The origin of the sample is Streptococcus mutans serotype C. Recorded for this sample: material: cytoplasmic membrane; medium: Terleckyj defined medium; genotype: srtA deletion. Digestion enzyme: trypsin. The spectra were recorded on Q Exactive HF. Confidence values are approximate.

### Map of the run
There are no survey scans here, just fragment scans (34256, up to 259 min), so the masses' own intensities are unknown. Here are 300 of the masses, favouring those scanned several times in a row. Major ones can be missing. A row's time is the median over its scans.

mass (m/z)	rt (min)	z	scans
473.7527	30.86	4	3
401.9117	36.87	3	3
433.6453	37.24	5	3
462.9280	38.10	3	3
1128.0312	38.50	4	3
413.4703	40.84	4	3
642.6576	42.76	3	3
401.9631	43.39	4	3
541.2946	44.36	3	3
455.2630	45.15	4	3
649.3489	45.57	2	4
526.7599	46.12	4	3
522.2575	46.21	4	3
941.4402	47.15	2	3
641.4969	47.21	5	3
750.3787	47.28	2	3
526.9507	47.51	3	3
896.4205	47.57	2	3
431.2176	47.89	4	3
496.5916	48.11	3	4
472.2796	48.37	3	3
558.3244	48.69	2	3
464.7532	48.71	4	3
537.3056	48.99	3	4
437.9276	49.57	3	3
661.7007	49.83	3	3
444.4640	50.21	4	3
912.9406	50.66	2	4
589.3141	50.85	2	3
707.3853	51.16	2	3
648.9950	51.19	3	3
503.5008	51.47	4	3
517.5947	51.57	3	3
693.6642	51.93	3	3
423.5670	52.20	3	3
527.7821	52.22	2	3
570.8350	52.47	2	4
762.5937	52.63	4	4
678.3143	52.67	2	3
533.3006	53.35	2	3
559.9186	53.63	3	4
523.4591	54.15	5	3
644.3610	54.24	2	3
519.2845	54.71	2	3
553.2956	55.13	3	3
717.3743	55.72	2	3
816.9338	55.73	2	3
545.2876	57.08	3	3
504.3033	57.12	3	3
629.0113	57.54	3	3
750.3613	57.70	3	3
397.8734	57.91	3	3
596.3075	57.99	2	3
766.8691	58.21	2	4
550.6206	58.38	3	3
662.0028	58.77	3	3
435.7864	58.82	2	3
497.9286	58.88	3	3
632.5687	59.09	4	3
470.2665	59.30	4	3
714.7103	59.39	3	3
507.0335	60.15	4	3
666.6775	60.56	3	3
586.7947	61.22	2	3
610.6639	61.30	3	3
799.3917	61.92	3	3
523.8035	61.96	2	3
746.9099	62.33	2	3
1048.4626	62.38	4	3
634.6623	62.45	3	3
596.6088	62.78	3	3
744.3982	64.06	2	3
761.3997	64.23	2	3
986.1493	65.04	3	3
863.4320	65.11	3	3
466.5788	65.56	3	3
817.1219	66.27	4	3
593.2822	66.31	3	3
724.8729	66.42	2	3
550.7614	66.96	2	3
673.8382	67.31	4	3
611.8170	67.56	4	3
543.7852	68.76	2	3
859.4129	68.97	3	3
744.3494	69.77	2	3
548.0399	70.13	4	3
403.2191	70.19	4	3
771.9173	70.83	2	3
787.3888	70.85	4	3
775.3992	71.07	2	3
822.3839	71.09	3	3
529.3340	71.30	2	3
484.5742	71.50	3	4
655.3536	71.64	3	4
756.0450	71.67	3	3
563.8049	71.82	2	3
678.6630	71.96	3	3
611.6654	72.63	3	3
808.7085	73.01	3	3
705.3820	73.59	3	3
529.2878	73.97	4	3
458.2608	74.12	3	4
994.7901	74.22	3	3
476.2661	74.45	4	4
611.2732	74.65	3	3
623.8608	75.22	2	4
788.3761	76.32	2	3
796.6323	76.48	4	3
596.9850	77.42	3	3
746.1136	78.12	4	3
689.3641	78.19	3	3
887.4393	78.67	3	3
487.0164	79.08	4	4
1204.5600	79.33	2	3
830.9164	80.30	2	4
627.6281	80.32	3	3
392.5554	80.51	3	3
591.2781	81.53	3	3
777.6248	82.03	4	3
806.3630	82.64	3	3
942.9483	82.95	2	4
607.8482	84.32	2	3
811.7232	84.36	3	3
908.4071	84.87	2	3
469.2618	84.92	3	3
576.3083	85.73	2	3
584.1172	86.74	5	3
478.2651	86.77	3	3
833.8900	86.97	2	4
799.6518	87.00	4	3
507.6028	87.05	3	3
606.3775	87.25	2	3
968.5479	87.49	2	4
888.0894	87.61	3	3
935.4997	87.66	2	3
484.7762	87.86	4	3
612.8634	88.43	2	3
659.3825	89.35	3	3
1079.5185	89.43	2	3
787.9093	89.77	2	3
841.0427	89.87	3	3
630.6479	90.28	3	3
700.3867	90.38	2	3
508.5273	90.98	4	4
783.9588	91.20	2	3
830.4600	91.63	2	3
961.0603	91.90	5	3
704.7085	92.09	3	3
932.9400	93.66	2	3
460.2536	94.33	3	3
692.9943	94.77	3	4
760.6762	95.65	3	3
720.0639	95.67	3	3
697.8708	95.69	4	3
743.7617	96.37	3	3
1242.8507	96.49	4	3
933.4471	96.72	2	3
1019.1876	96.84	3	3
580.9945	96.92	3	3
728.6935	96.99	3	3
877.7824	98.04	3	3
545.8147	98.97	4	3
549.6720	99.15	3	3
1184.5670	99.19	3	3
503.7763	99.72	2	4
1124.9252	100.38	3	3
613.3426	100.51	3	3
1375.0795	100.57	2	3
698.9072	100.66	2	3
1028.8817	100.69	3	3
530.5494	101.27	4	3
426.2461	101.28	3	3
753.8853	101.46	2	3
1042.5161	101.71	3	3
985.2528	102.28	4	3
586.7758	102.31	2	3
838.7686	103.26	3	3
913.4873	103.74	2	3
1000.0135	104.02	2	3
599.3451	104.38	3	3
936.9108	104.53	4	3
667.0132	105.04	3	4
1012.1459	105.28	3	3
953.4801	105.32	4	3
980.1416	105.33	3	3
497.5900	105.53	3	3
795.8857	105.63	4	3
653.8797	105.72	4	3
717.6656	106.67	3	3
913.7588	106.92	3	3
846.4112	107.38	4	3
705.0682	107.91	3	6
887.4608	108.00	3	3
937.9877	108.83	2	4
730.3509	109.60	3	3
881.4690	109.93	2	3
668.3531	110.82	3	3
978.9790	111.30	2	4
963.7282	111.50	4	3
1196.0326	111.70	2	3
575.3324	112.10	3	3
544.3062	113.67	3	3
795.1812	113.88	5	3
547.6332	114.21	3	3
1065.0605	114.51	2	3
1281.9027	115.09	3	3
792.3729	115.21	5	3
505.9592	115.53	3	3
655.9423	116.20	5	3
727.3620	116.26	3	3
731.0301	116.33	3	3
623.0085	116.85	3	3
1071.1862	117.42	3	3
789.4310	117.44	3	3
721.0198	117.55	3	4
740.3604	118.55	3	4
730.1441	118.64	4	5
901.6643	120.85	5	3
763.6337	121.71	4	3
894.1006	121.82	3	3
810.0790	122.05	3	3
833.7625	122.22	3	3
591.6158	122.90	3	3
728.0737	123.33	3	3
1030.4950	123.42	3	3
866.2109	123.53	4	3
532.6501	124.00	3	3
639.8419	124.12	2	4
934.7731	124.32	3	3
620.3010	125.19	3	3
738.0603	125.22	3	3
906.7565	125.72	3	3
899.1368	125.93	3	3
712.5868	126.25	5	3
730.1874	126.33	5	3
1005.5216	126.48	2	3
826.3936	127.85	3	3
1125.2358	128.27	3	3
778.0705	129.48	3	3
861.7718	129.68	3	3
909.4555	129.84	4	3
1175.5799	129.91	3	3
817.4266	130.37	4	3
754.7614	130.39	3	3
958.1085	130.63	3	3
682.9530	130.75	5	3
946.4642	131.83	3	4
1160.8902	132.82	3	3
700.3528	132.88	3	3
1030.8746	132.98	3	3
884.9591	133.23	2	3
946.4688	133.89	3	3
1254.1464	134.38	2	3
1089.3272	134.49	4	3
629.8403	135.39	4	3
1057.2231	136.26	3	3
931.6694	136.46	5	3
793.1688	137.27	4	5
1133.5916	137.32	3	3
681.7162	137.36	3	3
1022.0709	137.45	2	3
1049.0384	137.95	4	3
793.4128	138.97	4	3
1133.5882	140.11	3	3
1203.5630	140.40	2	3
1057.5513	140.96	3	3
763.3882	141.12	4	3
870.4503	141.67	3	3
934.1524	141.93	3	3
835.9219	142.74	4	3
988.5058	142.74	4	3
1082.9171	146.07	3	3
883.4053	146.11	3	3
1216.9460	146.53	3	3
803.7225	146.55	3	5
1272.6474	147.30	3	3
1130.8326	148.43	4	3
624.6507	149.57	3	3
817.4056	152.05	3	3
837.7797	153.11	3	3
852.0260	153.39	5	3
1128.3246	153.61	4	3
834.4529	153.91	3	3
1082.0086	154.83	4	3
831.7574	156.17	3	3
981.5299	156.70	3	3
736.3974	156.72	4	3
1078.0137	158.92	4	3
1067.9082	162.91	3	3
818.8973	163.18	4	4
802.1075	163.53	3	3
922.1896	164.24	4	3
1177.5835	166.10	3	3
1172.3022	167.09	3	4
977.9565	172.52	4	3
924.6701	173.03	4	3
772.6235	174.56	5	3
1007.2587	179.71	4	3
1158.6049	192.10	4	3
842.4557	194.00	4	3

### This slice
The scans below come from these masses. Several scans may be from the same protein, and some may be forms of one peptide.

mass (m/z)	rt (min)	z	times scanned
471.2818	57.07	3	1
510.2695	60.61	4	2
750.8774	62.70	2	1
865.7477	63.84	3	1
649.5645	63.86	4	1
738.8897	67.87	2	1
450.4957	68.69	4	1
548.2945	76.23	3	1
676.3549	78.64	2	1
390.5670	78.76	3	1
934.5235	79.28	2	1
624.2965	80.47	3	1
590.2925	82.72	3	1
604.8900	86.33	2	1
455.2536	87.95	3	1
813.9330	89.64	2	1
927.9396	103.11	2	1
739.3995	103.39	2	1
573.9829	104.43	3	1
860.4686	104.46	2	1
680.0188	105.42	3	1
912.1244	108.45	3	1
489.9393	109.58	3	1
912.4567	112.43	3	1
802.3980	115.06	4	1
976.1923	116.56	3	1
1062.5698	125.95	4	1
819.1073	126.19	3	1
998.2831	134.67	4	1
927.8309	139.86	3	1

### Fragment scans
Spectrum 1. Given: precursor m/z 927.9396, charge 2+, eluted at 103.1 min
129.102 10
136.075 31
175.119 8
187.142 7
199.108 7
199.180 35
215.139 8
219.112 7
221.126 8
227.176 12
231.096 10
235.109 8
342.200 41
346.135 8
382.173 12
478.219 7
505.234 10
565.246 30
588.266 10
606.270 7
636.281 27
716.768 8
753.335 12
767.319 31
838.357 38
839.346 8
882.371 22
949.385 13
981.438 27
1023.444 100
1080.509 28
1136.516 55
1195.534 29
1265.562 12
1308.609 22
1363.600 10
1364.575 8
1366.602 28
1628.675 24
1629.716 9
Peaks accounted for: 478.219 -> y4, 565.246 -> y5 +S, 636.281 -> y6 +A, 767.319 -> y7 +M, 838.357 -> y8 +A, 1023.444 -> y10 +GQ, 1136.516 -> y11 +L, 1265.562 -> y12 +E, 1366.602 -> y13 +T, 227.176 -> b2 +IL, 342.200 -> b3 +D, 129.102 -> y1-H2O, 949.385 -> y9-NH3, 199.180 -> a2, 231.096 -> internal TE
Plausible peptides:
1) ILDFTELGQAMASDSEK, 99%
From: ABC transporter, ATP-binding protein (SMU_370, Q8DVU5)

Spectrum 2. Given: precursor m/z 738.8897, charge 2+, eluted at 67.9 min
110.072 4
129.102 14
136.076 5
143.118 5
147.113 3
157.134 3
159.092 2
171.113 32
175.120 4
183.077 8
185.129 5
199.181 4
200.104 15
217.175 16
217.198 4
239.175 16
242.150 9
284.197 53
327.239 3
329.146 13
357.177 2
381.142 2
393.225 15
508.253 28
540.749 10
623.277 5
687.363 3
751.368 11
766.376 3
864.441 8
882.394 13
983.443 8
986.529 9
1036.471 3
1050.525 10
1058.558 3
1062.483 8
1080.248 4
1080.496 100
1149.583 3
Peaks accounted for: 175.120 -> y1 +R, 393.225 -> y3 +FA, 508.253 -> y4 +D, 623.277 -> y5 +N(+0.98), 882.394 -> y8 +GTT, 983.443 -> y9 +T, 1080.496 -> y10 +P, 540.749 -> y10 2+, 171.113 -> b2 +VA, 284.197 -> b3 +I, 1062.483 -> y10-H2O, 143.118 -> a2, 157.134 -> internal AI-CO, 185.129 -> internal AI, 357.177 -> internal PTGT
Plausible peptides:
1) VAIIPTGTTN(+0.98)DFAR, 99%
From: Diacylglycerol kinase (IGS65_001005, A0AAX1K3L6)

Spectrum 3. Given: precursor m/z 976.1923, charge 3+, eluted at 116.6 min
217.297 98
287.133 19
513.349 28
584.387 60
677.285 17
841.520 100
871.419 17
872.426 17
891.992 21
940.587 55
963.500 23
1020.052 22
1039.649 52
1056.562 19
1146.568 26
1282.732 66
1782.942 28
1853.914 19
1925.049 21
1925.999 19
Peaks accounted for: 513.349 -> y4, 584.387 -> y5 +A, 841.520 -> y8 +SGI, 940.587 -> y9 +V, 1039.649 -> y10 +V, 1282.732 -> y12 +NE, 1782.942 -> y18, 891.992 -> y18 2+, 1925.049 -> y20 +AA, 287.133 -> b3 +ASQ, 677.285 -> b7, 871.419 -> b9-H2O, 872.426 -> b9-NH3
Plausible peptides:
1) ASQAGFDLVIAAGGDGTINEVVSGIAPLKR, 90%
From: Diacylglycerol kinase (IGS65_001005, A0AAX1K3L6)

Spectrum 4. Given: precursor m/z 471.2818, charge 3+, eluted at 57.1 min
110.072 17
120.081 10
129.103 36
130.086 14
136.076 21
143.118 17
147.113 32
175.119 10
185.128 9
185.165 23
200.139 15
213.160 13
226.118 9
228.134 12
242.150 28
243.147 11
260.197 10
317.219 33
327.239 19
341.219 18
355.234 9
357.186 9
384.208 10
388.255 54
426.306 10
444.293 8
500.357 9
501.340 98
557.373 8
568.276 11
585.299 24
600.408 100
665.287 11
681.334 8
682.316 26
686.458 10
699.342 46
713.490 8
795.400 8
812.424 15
Peaks accounted for: 147.113 -> y1 +K, 260.197 -> y2 +I, 317.219 -> y3 +G, 388.255 -> y4 +A, 501.340 -> y5 +L, 600.408 -> y6 +V, 713.490 -> y7 +I, 243.147 -> b2 +NK, 357.186 -> b3 +N, 585.299 -> b5 +LD, 699.342 -> b6 +N, 812.424 -> b7 +I, 129.103 -> y1-H2O, 130.086 -> y1-NH3, 226.118 -> b2-NH3, 568.276 -> b5-NH3, 681.334 -> b6-H2O, 682.316 -> b6-NH3, 795.400 -> b7-NH3, 185.128 -> internal LA, 185.165 -> internal IV-CO, 200.139 -> internal NL-CO, 213.160 -> internal IV, 228.134 -> internal NL, 242.150 -> internal LAG, 341.219 -> internal VLAG, 355.234 -> internal LAGI
Plausible peptides:
1) NKNLDNIVLAGIK, 99%
From: Bifunctional protein PyrR (pyrR, Q8DUP7)

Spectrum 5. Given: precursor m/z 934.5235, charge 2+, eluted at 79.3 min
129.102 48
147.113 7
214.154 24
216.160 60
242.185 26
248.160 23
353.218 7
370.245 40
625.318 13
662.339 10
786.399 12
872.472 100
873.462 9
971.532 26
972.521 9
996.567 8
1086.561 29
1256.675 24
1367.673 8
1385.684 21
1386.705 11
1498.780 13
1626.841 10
Peaks accounted for: 147.113 -> y1 +K, 248.160 -> y2 +T, 662.339 -> y6, 872.472 -> y8 +PL, 971.532 -> y9 +V, 1086.561 -> y10 +D, 1256.675 -> y12 +GL, 1498.780 -> y14 +IE, 1626.841 -> y15 +Q, 242.185 -> b2 +LK, 370.245 -> b3 +Q, 996.567 -> b9, 129.102 -> y1-H2O, 353.218 -> b3-NH3, 625.318 -> internal PLGELD
Plausible peptides:
1) LKQIEGLDVPLGELDTK, 99%
From: Bifunctional protein PyrR (pyrR, Q8DUP7)

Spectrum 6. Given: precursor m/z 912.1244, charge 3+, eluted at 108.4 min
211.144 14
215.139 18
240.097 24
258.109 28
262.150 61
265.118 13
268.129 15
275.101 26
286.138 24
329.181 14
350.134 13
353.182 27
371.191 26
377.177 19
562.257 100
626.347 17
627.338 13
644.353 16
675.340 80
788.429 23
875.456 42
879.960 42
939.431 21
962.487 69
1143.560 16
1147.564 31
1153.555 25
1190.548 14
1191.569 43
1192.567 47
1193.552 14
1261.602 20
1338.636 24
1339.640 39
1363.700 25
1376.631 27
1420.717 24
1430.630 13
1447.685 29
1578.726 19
Peaks accounted for: 262.150 -> y2 +SR, 377.177 -> y3 +D, 562.257 -> y5 +GQ, 675.340 -> y6 +L, 788.429 -> y7 +I, 875.456 -> y8 +S, 962.487 -> y9 +S, 1147.564 -> y11 +GQ, 1261.602 -> y12 +N, 1376.631 -> y13 +D, 1447.685 -> y14 +A, 1578.726 -> y15 +M, 644.353 -> b6, 1430.630 -> y14-NH3, 286.138 -> b3-H2O, 626.347 -> b6-H2O, 627.338 -> b6-NH3, 215.139 -> internal TI, 329.181 -> internal TIN
Plausible peptides:
1) TTTINILTGQLMADNGQSSILGQDSR, 99%
From: ABC transporter, ATP-binding protein (SMU_370, Q8DVU5)

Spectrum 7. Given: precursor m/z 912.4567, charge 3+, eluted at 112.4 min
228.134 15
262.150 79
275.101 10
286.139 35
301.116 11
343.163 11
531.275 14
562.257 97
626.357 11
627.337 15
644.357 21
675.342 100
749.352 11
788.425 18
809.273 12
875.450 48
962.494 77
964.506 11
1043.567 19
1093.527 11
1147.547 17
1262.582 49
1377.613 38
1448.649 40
Against scan 6, the neutral mass is about 1.00 Da heavier. The peaks in common include that scan's b6, y2, y5, y6, y7, y8, y9 and y11. Moved by the same mass: scan 6's y12 to 1262.582, y13 to 1377.613.
Peaks accounted for: 262.150 -> y2 +SR, 562.257 -> y5 +GQD, 675.342 -> y6 +L, 788.425 -> y7 +I, 875.450 -> y8 +S, 962.494 -> y9 +S, 1147.547 -> y11 +GQ, 1262.582 -> y12 +N(+0.98), 1377.613 -> y13 +D, 1448.649 -> y14 +A, 531.275 -> b5, 644.357 -> b6 +I, 1043.567 -> b10, 286.139 -> b3-H2O, 626.357 -> b6-H2O, 627.337 -> b6-NH3, 228.134 -> internal IN
Plausible peptides:
1) TTTINILTGQLMADN(+0.98)GQSSILGQDSR, 98%
From: ABC transporter, ATP-binding protein (SMU_370, Q8DVU5)

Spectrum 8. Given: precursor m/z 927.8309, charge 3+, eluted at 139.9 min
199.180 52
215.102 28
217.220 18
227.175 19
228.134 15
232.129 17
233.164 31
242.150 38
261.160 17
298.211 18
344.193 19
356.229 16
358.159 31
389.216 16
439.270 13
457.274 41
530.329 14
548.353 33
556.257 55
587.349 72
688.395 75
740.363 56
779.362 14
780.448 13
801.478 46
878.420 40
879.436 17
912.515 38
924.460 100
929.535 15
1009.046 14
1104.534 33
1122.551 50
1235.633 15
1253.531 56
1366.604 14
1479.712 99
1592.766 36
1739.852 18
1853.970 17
Peaks accounted for: 232.129 -> y2 +NV, 530.329 -> y5 +GKL, 587.349 -> y6 +G, 688.395 -> y7 +T, 801.478 -> y8 +L, 929.535 -> y9 +Q, 227.175 -> b2 +II, 298.211 -> b3 +A, 548.353 -> b5 +IH, 924.460 -> b8 +SC(+57.02)E, 1122.551 -> b10 +PT, 1235.633 -> b11 +L, 1479.712 -> b13 +ED, 740.363 -> b13 2+, 1739.852 -> b15 +IF, 215.102 -> y2-NH3, 912.515 -> y9-NH3, 1104.534 -> b10-H2O, 199.180 -> a2, 228.134 -> internal LN, 233.164 -> internal IF-CO, 242.150 -> internal IQ, 261.160 -> internal IF, 344.193 -> internal TGGK, 356.229 -> internal KLN, 358.159 -> internal LED, 389.216 -> internal FIQ, 556.257 -> internal PTLED
Plausible peptides:
1) IIAIHSC(+57.02)EPTLEDIFIQLTGGKLNV, 99%
From: ABC transporter, ATP-binding protein (SMU_370, Q8DVU5)

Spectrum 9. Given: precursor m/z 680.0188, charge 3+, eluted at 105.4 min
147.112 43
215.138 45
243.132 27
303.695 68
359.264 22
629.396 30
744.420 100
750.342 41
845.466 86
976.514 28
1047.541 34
Peaks accounted for: 147.112 -> y1 +K, 359.264 -> y3 +LV, 629.396 -> y6 +GNV, 744.420 -> y7 +N(+0.98), 845.466 -> y8 +T, 976.514 -> y9 +M, 1047.541 -> y10 +A, 243.132 -> b2 +IE, 750.342 -> b7, 215.138 -> a2
Plausible peptides:
1) IEAGTFMVAAAMTN(+0.98)GNVLVK, 90%
From: UDP-N-acetylglucosamine 1-carboxyvinyltransferase 1 (murA1, Q8DT57)

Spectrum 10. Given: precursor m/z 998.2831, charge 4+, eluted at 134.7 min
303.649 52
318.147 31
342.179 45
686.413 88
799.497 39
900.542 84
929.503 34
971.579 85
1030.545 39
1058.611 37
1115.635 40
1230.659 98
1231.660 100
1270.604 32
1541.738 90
Peaks accounted for: 686.413 -> y7, 799.497 -> y8 +L, 900.542 -> y9 +T, 971.579 -> y10 +A, 1058.611 -> y11 +S, 1115.635 -> y12 +G
Plausible peptides:
1) FTSLLNDYLPVPDVKDYIVTPAVAENGSATLGNLALAK, 60%
From: Fructokinase (scrK, Q07211), if the peptide is right

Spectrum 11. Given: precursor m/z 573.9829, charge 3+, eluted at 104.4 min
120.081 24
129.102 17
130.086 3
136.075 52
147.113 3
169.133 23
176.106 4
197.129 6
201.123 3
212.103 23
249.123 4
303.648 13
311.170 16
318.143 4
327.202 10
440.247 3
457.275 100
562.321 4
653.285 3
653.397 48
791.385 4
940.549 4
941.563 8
Peaks accounted for: 147.113 -> y1 +K, 457.275 -> y4 +PNV, 653.397 -> y6 +PV, 327.202 -> y6 2+, 249.123 -> b2 +FT, 562.321 -> b5 +SLL, 791.385 -> b7 +ND, 129.102 -> y1-H2O, 130.086 -> y1-NH3, 440.247 -> y4-NH3, 318.143 -> b3-H2O, 169.133 -> internal PV-CO, 197.129 -> internal PV, 201.123 -> internal SL, 212.103 -> internal PN, 311.170 -> internal VPN, 120.081 -> immonium F, 136.075 -> immonium Y
Plausible peptides:
1) FTSLLNDYLPVPNVK, 90%
From: a variant or close relative of Fructokinase (scrK, Q07211)

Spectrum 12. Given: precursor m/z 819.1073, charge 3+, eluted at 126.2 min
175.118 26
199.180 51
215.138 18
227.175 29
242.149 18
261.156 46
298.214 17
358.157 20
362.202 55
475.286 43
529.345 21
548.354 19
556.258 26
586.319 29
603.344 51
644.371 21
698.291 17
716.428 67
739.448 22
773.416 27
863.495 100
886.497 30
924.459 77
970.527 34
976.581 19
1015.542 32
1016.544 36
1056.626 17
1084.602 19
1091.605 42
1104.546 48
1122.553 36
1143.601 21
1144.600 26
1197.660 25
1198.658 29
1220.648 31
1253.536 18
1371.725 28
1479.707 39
Relative to scan 8, the neutral mass is about 326.17 Da lighter. Shared peaks include scan 8's b2, b3, b5, b8, b10 and b13.
Peaks accounted for: 261.156 -> y3 +GGK, 362.202 -> y4 +T, 475.286 -> y5 +L, 603.344 -> y6 +Q, 716.428 -> y7 +I, 863.495 -> y8 +F, 976.581 -> y9 +I, 1091.605 -> y10 +D, 1220.648 -> y11 +E, 227.175 -> b2 +II, 298.214 -> b3 +A, 548.354 -> b5 +IH, 924.459 -> b8 +SC(+57.02)E, 1122.553 -> b10 +PT, 1479.707 -> b13 +LED, 586.319 -> y6-NH3, 1104.546 -> b10-H2O, 199.180 -> a2, 215.138 -> internal TL, 242.149 -> internal IQ, 358.157 -> internal LED, 556.258 -> internal PTLED
Plausible peptides:
1) IIAIHSC(+57.02)EPTLEDIFIQLTGGK, 90%
From: ABC transporter, ATP-binding protein (SMU_370, Q8DVU5)

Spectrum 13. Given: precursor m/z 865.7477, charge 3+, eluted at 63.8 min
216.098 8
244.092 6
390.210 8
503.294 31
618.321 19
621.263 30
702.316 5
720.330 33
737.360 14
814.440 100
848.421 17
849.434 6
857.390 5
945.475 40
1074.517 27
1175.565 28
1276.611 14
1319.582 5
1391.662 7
Peaks accounted for: 390.210 -> y3 +TNR, 503.294 -> y4 +I, 618.321 -> y5 +D, 814.440 -> y7 +PV, 945.475 -> y8 +M, 1074.517 -> y9 +E, 1175.565 -> y10 +T, 1276.611 -> y11 +T, 621.263 -> b5, 720.330 -> b6 +V, 848.421 -> b7 +K, 702.316 -> b6-H2O, 216.098 -> internal NT, 244.092 -> internal EN
Plausible peptides:
1) SFRDDVKVEENTTEMPVDITNR, 99%
From: Bifunctional protein PyrR (pyrR, Q8DUP7)

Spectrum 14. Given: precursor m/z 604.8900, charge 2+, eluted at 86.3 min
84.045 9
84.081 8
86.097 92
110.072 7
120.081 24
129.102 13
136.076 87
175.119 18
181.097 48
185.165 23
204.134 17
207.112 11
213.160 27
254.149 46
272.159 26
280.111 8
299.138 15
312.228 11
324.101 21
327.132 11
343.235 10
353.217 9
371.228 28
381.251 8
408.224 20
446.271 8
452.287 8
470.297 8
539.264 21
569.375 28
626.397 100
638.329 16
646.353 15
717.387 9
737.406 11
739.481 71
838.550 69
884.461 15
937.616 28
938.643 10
Peaks accounted for: 175.119 -> y1 +R, 569.375 -> y5, 626.397 -> y6 +G, 739.481 -> y7 +L, 838.550 -> y8 +V, 937.616 -> y9 +V, 272.159 -> b3 +ASI, 371.228 -> b4 +V, 470.297 -> b5 +V, 254.149 -> b3-H2O, 353.217 -> b4-H2O, 452.287 -> b5-H2O, 343.235 -> a4, 185.165 -> internal IV-CO, 213.160 -> internal IV, 312.228 -> internal IVV, 381.251 -> internal LGPI, 86.097 -> immonium L/I
Plausible peptides:
1) ASIVVLGPILAR, 99%
From: UDP-N-acetylglucosamine 1-carboxyvinyltransferase 1 (murA1, Q8DT57)

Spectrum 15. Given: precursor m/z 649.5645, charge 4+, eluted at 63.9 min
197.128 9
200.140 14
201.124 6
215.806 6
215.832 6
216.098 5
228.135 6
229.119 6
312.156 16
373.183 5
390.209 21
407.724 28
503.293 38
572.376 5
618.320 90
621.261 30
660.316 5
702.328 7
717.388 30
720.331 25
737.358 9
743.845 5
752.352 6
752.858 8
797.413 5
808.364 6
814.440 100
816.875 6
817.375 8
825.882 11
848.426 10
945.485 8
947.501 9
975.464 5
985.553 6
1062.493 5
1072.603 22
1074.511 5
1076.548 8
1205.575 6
Same neutral mass as scan 13, in a different charge state and at about the same time. The peaks in common include scan 13's b5, b6, b7, y3, y4, y5, y7 and y8.
Peaks accounted for: 390.209 -> y3 +TNR, 503.293 -> y4 +I, 618.320 -> y5 +D, 717.388 -> y6 +V, 814.440 -> y7 +P, 407.724 -> y7 2+, 945.485 -> y8 +M, 621.261 -> b5, 720.331 -> b6 +V, 848.426 -> b7 +K, 947.501 -> b8 +V, 1205.575 -> b10 +EE, 660.316 -> b11 2+ +N, 825.882 -> b14 2+ +TTE, 373.183 -> y3-NH3, 797.413 -> y7-NH3, 752.352 -> b13-H2O 2+, 816.875 -> b14-H2O 2+, 817.375 -> b14-NH3 2+, 197.128 -> internal PV, 201.124 -> internal VE-CO, 216.098 -> internal NT, 229.119 -> internal VE, 312.156 -> internal PVD, 752.858 -> b13-H2O 2+ isotope
Plausible peptides:
1) SFRDDVKVEENTTEMPVDITNR, 99%
From: Bifunctional protein PyrR (pyrR, Q8DUP7)

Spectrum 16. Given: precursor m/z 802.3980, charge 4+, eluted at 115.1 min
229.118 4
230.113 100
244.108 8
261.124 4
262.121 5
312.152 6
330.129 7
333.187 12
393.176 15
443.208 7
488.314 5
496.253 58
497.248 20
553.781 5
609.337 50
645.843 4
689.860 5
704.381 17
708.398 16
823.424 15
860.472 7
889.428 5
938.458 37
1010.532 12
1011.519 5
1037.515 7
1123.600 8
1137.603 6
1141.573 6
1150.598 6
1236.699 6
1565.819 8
Peaks accounted for: 333.187 -> y3 +TGR, 496.253 -> y4 +Y, 609.337 -> y5 +L, 708.398 -> y6 +V, 823.424 -> y7 +D, 938.458 -> y8 +D, 1037.515 -> y9 +V, 1150.598 -> y10 +L, 229.118 -> b2 +VE, 312.152 -> internal PVD, 330.129 -> internal VDD
Plausible peptides:
1) VEENTTEMPVDITNRDVILVDDVLYTGR, 90%
From: Bifunctional protein PyrR (pyrR, Q8DUP7)

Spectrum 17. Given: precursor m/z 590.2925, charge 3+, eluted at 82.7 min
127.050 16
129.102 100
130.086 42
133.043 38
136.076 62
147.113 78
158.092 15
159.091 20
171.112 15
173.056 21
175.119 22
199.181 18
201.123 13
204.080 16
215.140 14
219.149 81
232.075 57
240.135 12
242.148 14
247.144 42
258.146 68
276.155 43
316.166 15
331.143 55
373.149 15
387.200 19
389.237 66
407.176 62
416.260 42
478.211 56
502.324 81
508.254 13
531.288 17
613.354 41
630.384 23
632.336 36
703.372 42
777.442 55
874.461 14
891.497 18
Peaks accounted for: 147.113 -> y1 +K, 276.155 -> y2 +E, 389.237 -> y3 +L, 502.324 -> y4 +I, 630.384 -> y5 +Q, 777.442 -> y6 +F, 891.497 -> y7 +N, 247.144 -> b2 +FV, 407.176 -> b3 +C(+57.02), 478.211 -> b4 +A, 129.102 -> y1-H2O, 130.086 -> y1-NH3, 258.146 -> y2-H2O, 613.354 -> y5-NH3, 874.461 -> y7-NH3, 219.149 -> a2, 171.112 -> internal AV, 173.056 -> internal GD, 204.080 -> internal C(+57.02)A-CO, 232.075 -> internal C(+57.02)A, 242.148 -> internal QI, 331.143 -> internal VC(+57.02)A, 133.043 -> immonium C(cam)
Plausible peptides:
1) FVC(+57.02)AVGDENFQILEK, 99%
From: Fructokinase (scrK, Q07211)

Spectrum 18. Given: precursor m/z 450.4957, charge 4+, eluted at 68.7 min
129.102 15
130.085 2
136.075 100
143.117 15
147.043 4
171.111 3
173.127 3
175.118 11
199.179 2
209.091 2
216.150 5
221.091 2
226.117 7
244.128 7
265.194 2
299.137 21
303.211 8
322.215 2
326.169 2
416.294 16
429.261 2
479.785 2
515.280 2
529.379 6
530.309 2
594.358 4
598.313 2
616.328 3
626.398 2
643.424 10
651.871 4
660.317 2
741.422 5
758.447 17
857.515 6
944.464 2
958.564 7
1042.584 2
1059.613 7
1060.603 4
Peaks accounted for: 175.118 -> y1 +R, 303.211 -> y2 +K, 416.294 -> y3 +L, 529.379 -> y4 +L, 265.194 -> y4 2+, 643.424 -> y5 +N, 322.215 -> y5 2+, 758.447 -> y6 +D, 857.515 -> y7 +V, 429.261 -> y7 2+, 958.564 -> y8 +T, 479.785 -> y8 2+, 1059.613 -> y9 +T, 530.309 -> y9 2+, 594.358 -> y10 2+ +K, 651.871 -> y11 2+ +D, 626.398 -> y5-NH3, 741.422 -> y6-NH3, 1042.584 -> y9-NH3, 299.137 -> a2, 143.117 -> internal GI-CO, 171.111 -> internal GI, 221.091 -> internal YG, 244.128 -> internal DK, 136.075 -> immonium Y
Plausible peptides:
1) YYGIDKTTVDNLLKR, 99%
From: ABC transporter, ATP-binding protein (SMU_370, Q8DVU5)

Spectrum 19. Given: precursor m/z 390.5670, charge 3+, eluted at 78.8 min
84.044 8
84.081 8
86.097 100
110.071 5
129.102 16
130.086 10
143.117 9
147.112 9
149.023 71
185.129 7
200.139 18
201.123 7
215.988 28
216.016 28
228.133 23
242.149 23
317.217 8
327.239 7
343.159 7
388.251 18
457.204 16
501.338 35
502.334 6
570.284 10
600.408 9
Compared with scan 4, the neutral mass is about 242.14 Da lighter. The peaks in common include scan 4's y1, y3, y4, y5 and y6. Shifted by that mass: scan 4's b5 to 343.159 (b3 here), b6 to 457.204 (b4 here), b7 to 570.284 (b5 here).
Peaks accounted for: 147.112 -> y1 +K, 317.217 -> y3 +GI, 388.251 -> y4 +A, 501.338 -> y5 +L, 600.408 -> y6 +V, 228.133 -> b2 +NL, 343.159 -> b3 +D, 457.204 -> b4 +N, 570.284 -> b5 +I, 129.102 -> y1-H2O, 130.086 -> y1-NH3, 200.139 -> a2, 185.129 -> internal LA, 242.149 -> internal LAG, 84.081 -> immonium K-NH3, 86.097 -> immonium L/I
Plausible peptides:
1) NLDNIVLAGIK, 99%
From: Bifunctional protein PyrR (pyrR, Q8DUP7)

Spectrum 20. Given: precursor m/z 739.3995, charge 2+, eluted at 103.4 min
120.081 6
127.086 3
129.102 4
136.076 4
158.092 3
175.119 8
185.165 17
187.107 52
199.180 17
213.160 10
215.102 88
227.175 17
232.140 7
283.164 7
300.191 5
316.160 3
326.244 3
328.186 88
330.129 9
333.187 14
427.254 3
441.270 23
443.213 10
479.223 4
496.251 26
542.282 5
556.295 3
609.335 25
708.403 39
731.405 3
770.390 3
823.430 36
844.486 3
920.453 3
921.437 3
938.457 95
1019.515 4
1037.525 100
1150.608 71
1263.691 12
Compared with scan 16, this peptide measures about 1728.78 Da lighter. Recurring here: scan 16's y3, y4, y5, y6, y7, y8, y9 and y10.
Peaks accounted for: 175.119 -> y1 +R, 232.140 -> y2 +G, 333.187 -> y3 +T, 496.251 -> y4 +Y, 609.335 -> y5 +L, 708.403 -> y6 +V, 823.430 -> y7 +D, 938.457 -> y8 +D, 1037.525 -> y9 +V, 1150.608 -> y10 +L, 1263.691 -> y11 +I, 215.102 -> b2 +DV, 328.186 -> b3 +I, 441.270 -> b4 +L, 770.390 -> b7 +VDD, 158.092 -> y1-NH3, 316.160 -> y3-NH3, 479.223 -> y4-NH3, 920.453 -> y8-H2O, 921.437 -> y8-NH3, 1019.515 -> y9-H2O, 187.107 -> a2, 300.191 -> a3, 185.165 -> internal VI-CO, 199.180 -> internal IL-CO, 213.160 -> internal VI, 227.175 -> internal IL, 326.244 -> internal VIL, 330.129 -> internal VDD, 443.213 -> internal LVDD, 136.076 -> immonium Y
Plausible peptides:
1) DVILVDDVLYTGR, 99%
From: Bifunctional protein PyrR (pyrR, Q8DUP7)

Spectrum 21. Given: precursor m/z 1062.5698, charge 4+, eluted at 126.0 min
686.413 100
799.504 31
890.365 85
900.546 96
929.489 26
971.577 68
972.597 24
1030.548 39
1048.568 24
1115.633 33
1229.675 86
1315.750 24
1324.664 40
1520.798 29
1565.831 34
Peaks accounted for: 686.413 -> y7, 799.504 -> y8 +L, 900.546 -> y9 +T, 971.577 -> y10 +A, 1115.633 -> y12 +GS, 1229.675 -> y13 +N, 1324.664 -> b11, 1520.798 -> b13 +PV
Plausible peptides:
1) EKFTSLLNDYLPVPDVKDYIVTPAVAENGSATLGNLALAK, 60%
From: Fructokinase (scrK, Q07211), if the peptide is right

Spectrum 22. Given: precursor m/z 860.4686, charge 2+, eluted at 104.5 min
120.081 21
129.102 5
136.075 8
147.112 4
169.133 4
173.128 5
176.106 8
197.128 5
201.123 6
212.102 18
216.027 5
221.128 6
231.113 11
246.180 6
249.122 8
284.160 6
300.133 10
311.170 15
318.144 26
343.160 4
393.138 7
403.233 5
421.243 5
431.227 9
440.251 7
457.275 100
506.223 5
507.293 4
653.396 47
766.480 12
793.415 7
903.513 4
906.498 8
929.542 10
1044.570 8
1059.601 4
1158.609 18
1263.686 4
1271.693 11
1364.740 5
The same neutral mass as scan 11, at another charge and at about the same time. The peaks in common include that scan's b2, y1, y4 and y6.
Peaks accounted for: 147.112 -> y1 +K, 246.180 -> y2 +V, 457.275 -> y4 +PN, 653.396 -> y6 +PV, 766.480 -> y7 +L, 929.542 -> y8 +Y, 1044.570 -> y9 +D, 1158.609 -> y10 +N, 1271.693 -> y11 +L, 249.122 -> b2 +FT, 129.102 -> y1-H2O, 440.251 -> y4-NH3, 231.113 -> b2-H2O, 318.144 -> b3-H2O, 431.227 -> b4-H2O, 221.128 -> a2, 169.133 -> internal PV-CO, 173.128 -> internal SL-CO, 197.128 -> internal PV, 201.123 -> internal SL, 212.102 -> internal PN, 311.170 -> internal VPN, 343.160 -> internal LND, 393.138 -> internal NDY, 506.223 -> internal LNDY, 507.293 -> internal PVPNV, 120.081 -> immonium F, 136.075 -> immonium Y
Plausible peptides:
1) FTSLLNDYLPVPNVK, 99%
From: a variant or close relative of Fructokinase (scrK, Q07211)

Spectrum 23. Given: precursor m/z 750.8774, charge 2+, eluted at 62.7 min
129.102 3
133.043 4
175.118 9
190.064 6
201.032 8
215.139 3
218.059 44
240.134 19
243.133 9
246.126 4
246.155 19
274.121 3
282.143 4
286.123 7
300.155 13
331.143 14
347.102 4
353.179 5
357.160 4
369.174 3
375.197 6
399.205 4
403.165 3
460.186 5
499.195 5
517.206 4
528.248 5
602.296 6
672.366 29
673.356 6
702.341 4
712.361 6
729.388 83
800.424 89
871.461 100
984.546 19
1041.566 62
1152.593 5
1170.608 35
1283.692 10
Peaks accounted for: 175.118 -> y1 +R, 246.155 -> y2 +A, 375.197 -> y3 +E, 672.366 -> y6 +PSL, 729.388 -> y7 +G, 800.424 -> y8 +A, 871.461 -> y9 +A, 984.546 -> y10 +L, 1041.566 -> y11 +G, 1170.608 -> y12 +E, 1283.692 -> y13 +L, 218.059 -> b2 +GC(+57.02), 331.143 -> b3 +L, 460.186 -> b4 +E, 517.206 -> b5 +G, 712.361 -> y7-NH3, 1152.593 -> y12-H2O, 499.195 -> b5-H2O, 190.064 -> a2, 215.139 -> internal LE-CO, 243.133 -> internal LE, 246.126 -> internal C(+57.02)L-CO, 274.121 -> internal C(+57.02)L, 282.143 -> internal LEG-H2O, 300.155 -> internal LEG, 403.165 -> internal C(+57.02)LE, 133.043 -> immonium C(cam)
Plausible peptides:
1) GC(+57.02)LEGLAAGPSLEAR, 99%
From: Fructokinase (scrK, Q07211)

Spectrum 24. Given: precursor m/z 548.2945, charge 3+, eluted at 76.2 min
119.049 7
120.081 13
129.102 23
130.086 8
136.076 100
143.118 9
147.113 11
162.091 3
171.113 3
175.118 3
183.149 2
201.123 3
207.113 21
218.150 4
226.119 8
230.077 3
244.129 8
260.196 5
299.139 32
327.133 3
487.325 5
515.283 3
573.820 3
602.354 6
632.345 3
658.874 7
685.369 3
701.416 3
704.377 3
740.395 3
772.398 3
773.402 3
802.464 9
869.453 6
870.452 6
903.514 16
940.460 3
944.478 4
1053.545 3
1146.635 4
Compared with scan 18, this peptide measures about 156.09 Da lighter. Shifted by that mass: that scan's y3 to 260.196 (y2 here), y5 to 487.325 (y4 here), y6 to 602.354 (y5 here), y7 to 701.416 (y6 here), y8 to 802.464 (y7 here).
Peaks accounted for: 147.113 -> y1 +K, 260.196 -> y2 +L, 487.325 -> y4 +NL, 602.354 -> y5 +D, 701.416 -> y6 +V, 802.464 -> y7 +T, 903.514 -> y8 +T, 1146.635 -> y10 +DK, 573.820 -> y10 2+, 658.874 -> y12 2+ +GI, 740.395 -> y13 2+ +Y, 327.133 -> b2 +YY, 129.102 -> y1-H2O, 130.086 -> y1-NH3, 299.139 -> a2, 143.118 -> internal GI-CO, 171.113 -> internal GI, 201.123 -> internal TV, 230.077 -> internal DN, 244.129 -> internal DK, 136.076 -> immonium Y
Plausible peptides:
1) YYGIDKTTVDNLLK, 99%
From: ABC transporter, ATP-binding protein (SMU_370, Q8DVU5)

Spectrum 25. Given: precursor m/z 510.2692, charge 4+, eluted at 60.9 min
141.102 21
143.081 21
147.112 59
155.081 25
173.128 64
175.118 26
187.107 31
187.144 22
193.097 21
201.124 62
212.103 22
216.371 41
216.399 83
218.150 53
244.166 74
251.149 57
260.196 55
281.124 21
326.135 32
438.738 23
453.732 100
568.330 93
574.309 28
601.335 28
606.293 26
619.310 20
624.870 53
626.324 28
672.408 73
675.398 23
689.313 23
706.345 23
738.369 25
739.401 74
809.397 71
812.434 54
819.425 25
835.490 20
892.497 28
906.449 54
Peaks accounted for: 147.112 -> y1 +K, 260.196 -> y2 +L, 568.330 -> y10 2+, 624.870 -> y11 2+ +I, 675.398 -> y12 2+ +T, 812.434 -> y15 2+ +GGC(+57.02), 574.309 -> y16 3+ +P, 187.107 -> b2 +VS, 212.103 -> internal PGG
Plausible peptides:
1) VSMPGGC(+57.02)TIGSRPIDLHLK, 99%
From: UDP-N-acetylglucosamine 1-carboxyvinyltransferase 1 (murA1, Q8DT57)

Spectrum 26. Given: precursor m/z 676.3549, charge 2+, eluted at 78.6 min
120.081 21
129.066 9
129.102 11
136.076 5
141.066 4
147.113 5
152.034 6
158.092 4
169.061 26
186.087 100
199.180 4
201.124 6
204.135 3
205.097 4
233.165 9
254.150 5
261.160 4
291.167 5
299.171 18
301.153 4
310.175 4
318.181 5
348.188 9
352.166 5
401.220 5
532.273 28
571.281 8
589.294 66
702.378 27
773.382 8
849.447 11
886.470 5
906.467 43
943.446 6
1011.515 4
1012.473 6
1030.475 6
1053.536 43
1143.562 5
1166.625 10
Peaks accounted for: 147.113 -> y1 +K, 204.135 -> y2 +G, 291.167 -> y3 +S, 348.188 -> y4 +G, 532.273 -> y6 +PS, 589.294 -> y7 +G, 702.378 -> y8 +L, 849.447 -> y9 +F, 906.467 -> y10 +G, 1053.536 -> y11 +F, 1166.625 -> y12 +I, 186.087 -> b2 +GQ, 299.171 -> b3 +I, 129.102 -> y1-H2O, 571.281 -> y7-H2O, 169.061 -> b2-NH3, 158.092 -> a2, 205.097 -> internal FG, 233.165 -> internal IF-CO, 261.160 -> internal IF, 318.181 -> internal IFG, 352.166 -> internal FGF, 120.081 -> immonium F
Plausible peptides:
1) GQIFGFLGPSGSGK, 99%
From: ABC transporter, ATP-binding protein (SMU_370, Q8DVU5)
Probable co-eluting peptide: GVLDRDTADSLITQAYYK (3+, m/z 677.01): 310.175 -> y2, 773.382 -> y6, 886.470 -> y7, 943.446 -> b9, 1030.475 -> b10, 1143.562 -> b11

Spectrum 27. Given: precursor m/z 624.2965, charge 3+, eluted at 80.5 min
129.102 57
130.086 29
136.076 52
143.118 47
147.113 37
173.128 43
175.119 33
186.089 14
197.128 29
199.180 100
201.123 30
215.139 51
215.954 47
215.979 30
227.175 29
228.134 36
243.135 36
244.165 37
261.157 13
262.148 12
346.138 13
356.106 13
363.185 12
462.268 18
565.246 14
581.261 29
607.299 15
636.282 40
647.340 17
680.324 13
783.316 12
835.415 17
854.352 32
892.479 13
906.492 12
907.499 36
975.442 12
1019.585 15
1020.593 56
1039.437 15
Compared with scan 1, this peptide measures about 16.00 Da heavier. The peaks in common include scan 1's b2, y5 and y6. Shifted by that mass: scan 1's y7 to 783.316, y8 to 854.352, y10 to 1039.437.
Peaks accounted for: 147.113 -> y1 +K, 363.185 -> y3 +SE, 565.246 -> y5 +SD, 636.282 -> y6 +A, 783.316 -> y7 +M(+15.99), 854.352 -> y8 +A, 1039.437 -> y10 +GQ, 227.175 -> b2 +IL, 129.102 -> y1-H2O, 130.086 -> y1-NH3, 975.442 -> y10-CH4SO, 199.180 -> a2
Plausible peptides:
1) ILDFTELGQAM(+15.99)ASDSEK, 99%
From: ABC transporter, ATP-binding protein (SMU_370, Q8DVU5)

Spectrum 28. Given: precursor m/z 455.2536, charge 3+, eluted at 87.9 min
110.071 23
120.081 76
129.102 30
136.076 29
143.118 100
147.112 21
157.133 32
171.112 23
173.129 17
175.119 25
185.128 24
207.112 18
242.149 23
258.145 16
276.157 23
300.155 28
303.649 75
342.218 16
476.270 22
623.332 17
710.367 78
Peaks accounted for: 147.112 -> y1 +K, 276.157 -> y2 +E, 476.270 -> y4 +SI, 623.332 -> y5 +F, 710.367 -> y6 +S, 171.112 -> b2 +AV, 242.149 -> b3 +A, 129.102 -> y1-H2O, 258.145 -> y2-H2O, 143.118 -> a2, 157.133 -> internal AL-CO, 185.128 -> internal AL, 300.155 -> internal ALD, 120.081 -> immonium F
Plausible peptides:
1) AVALDAISFSIEK, 99%
From: ABC transporter, ATP-binding protein (SMU_370, Q8DVU5)

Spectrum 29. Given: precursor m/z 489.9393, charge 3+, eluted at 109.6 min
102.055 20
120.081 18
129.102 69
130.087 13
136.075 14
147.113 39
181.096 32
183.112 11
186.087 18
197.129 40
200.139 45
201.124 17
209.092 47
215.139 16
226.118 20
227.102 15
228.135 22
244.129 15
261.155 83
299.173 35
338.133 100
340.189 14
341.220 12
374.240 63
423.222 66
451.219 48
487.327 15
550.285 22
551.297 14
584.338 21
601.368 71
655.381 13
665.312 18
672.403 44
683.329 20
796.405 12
Peaks accounted for: 147.113 -> y1 +K, 261.155 -> y2 +N, 374.240 -> y3 +L, 487.327 -> y4 +L, 601.368 -> y5 +N, 672.403 -> y6 +A, 227.102 -> b2 +EP, 683.329 -> b6, 796.405 -> b7 +L, 129.102 -> y1-H2O, 130.087 -> y1-NH3, 244.129 -> y2-NH3, 584.338 -> y5-NH3, 655.381 -> y6-NH3, 209.092 -> b2-H2O, 338.133 -> b3-H2O, 451.219 -> b4-H2O, 550.285 -> b5-H2O, 665.312 -> b6-H2O, 102.055 -> a1, 186.087 -> internal AN, 200.139 -> internal NL-CO, 228.135 -> internal NL, 299.173 -> internal LAN, 340.189 -> internal PEI, 341.220 -> internal NLL
Plausible peptides:
1) EPEIVDLANLLNK, 99%
From: UDP-N-acetylglucosamine 1-carboxyvinyltransferase 1 (murA1, Q8DT57)

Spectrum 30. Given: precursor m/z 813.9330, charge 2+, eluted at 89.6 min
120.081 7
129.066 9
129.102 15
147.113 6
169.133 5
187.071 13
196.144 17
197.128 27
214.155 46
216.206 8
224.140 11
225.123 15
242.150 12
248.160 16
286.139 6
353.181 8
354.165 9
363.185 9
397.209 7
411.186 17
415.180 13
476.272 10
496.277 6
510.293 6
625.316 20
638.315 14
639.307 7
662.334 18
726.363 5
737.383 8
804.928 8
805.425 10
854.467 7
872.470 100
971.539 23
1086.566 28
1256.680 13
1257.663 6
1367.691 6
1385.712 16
Relative to scan 5, this peptide measures about 241.18 Da lighter. The peaks in common include that scan's y1, y2, y6, y8, y9, y10 and y12.
Peaks accounted for: 147.113 -> y1 +K, 248.160 -> y2 +T, 363.185 -> y3 +D, 476.272 -> y4 +L, 662.334 -> y6 +GE, 872.470 -> y8 +PL, 971.539 -> y9 +V, 1086.566 -> y10 +D, 1256.680 -> y12 +GL, 1385.712 -> y13 +E, 242.150 -> b2 +QI, 129.102 -> y1-H2O, 854.467 -> y8-H2O, 1367.691 -> y13-H2O, 224.140 -> b2-H2O, 225.123 -> b2-NH3, 353.181 -> b3-H2O, 354.165 -> b3-NH3, 411.186 -> b4-NH3, 638.315 -> b6-H2O, 737.383 -> b7-H2O, 214.155 -> a2, 804.928 -> p-H2O 2+, 805.425 -> p-NH3 2+, 169.133 -> internal VP-CO, 187.071 -> internal EG, 197.128 -> internal VP, 286.139 -> internal GLD, 397.209 -> internal PLGE, 415.180 -> internal EGLD, 510.293 -> internal PLGEL, 625.316 -> internal PLGELD
Plausible peptides:
1) QIEGLDVPLGELDTK, 99%
From: Bifunctional protein PyrR (pyrR, Q8DUP7)

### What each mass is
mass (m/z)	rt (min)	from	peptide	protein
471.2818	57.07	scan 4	NKNLDNIVLAGIK	pyrR
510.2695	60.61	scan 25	VSMPGGC(+57.02)TIGSRPIDLHLK	murA1
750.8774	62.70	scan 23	GC(+57.02)LEGLAAGPSLEAR	scrK
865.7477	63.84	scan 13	SFRDDVKVEENTTEMPVDITNR	pyrR
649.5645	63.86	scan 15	SFRDDVKVEENTTEMPVDITNR	pyrR
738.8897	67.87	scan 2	VAIIPTGTTN(+0.98)DFAR	Diacylglycerol kinase (A0AAX1K3L6)
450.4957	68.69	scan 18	YYGIDKTTVDNLLKR	ABC transporter, ATP-binding protein (Q8DVU5)
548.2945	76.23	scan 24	YYGIDKTTVDNLLK	ABC transporter, ATP-binding protein (Q8DVU5)
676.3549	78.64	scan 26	GQIFGFLGPSGSGK	ABC transporter, ATP-binding protein (Q8DVU5)
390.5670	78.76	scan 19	NLDNIVLAGIK	pyrR
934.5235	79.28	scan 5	LKQIEGLDVPLGELDTK	pyrR
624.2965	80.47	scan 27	ILDFTELGQAM(+15.99)ASDSEK	ABC transporter, ATP-binding protein (Q8DVU5)
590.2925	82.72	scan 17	FVC(+57.02)AVGDENFQILEK	scrK
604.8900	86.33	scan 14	ASIVVLGPILAR	murA1
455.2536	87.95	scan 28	AVALDAISFSIEK	ABC transporter, ATP-binding protein (Q8DVU5)
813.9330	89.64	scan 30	QIEGLDVPLGELDTK	pyrR
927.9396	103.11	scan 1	ILDFTELGQAMASDSEK	ABC transporter, ATP-binding protein (Q8DVU5)
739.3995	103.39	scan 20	DVILVDDVLYTGR	pyrR
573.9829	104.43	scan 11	FTSLLNDYLPVPNVK	a variant or close relative of scrK
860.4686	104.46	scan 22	FTSLLNDYLPVPNVK	a variant or close relative of scrK
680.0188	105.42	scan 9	IEAGTFMVAAAMTN(+0.98)GNVLVK	murA1
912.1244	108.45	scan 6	TTTINILTGQLMADNGQSSILGQDSR	ABC transporter, ATP-binding protein (Q8DVU5)
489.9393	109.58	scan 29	EPEIVDLANLLNK	murA1
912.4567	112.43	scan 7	TTTINILTGQLMADN(+0.98)GQSSILGQDSR	ABC transporter, ATP-binding protein (Q8DVU5)
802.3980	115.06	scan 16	VEENTTEMPVDITNRDVILVDDVLYTGR	pyrR
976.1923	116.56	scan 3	ASQAGFDLVIAAGGDGTINEVVSGIAPLKR	Diacylglycerol kinase (A0AAX1K3L6)
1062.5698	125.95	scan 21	EKFTSLLNDYLPVPDVKDYIVTPAVAENGSATLGNLALAK (uncertain)	scrK, if the peptide is right
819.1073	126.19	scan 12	IIAIHSC(+57.02)EPTLEDIFIQLTGGK	ABC transporter, ATP-binding protein (Q8DVU5)
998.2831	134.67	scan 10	FTSLLNDYLPVPDVKDYIVTPAVAENGSATLGNLALAK (uncertain)	scrK, if the peptide is right
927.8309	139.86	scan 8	IIAIHSC(+57.02)EPTLEDIFIQLTGGKLNV	ABC transporter, ATP-binding protein (Q8DVU5)

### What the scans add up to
- Scans 1, 6, 7, 8, 12, 18, 24, 26, 27 and 28: 8 peptides of ABC transporter, ATP-binding protein (SMU_370, Q8DVU5). These scans cover residues 18-70, 105-119 and 240-281 of its 281 residues.
- Scans 2 and 3: 2 peptides of Diacylglycerol kinase (IGS65_001005, A0AAX1K3L6). These scans cover residues 58-87 and 91-104 of its 347 residues.
- Scans 4, 5, 13, 15, 16, 19, 20 and 30: 7 peptides of Bifunctional protein PyrR (pyrR, Q8DUP7). These scans cover residues 27-39 and 53-104 of its 176 residues.
- Scans 9, 14, 25 and 29: 4 peptides of UDP-N-acetylglucosamine 1-carboxyvinyltransferase 1 (murA1, Q8DT57). These scans cover residues 97-108, 114-132, 192-204 and 237-256 of its 423 residues.
- Scans 11, 17, 22 and 23: 3 peptides of Fructokinase (scrK, Q07211) or of its close relatives. Scans 10 and 21 may belong here too.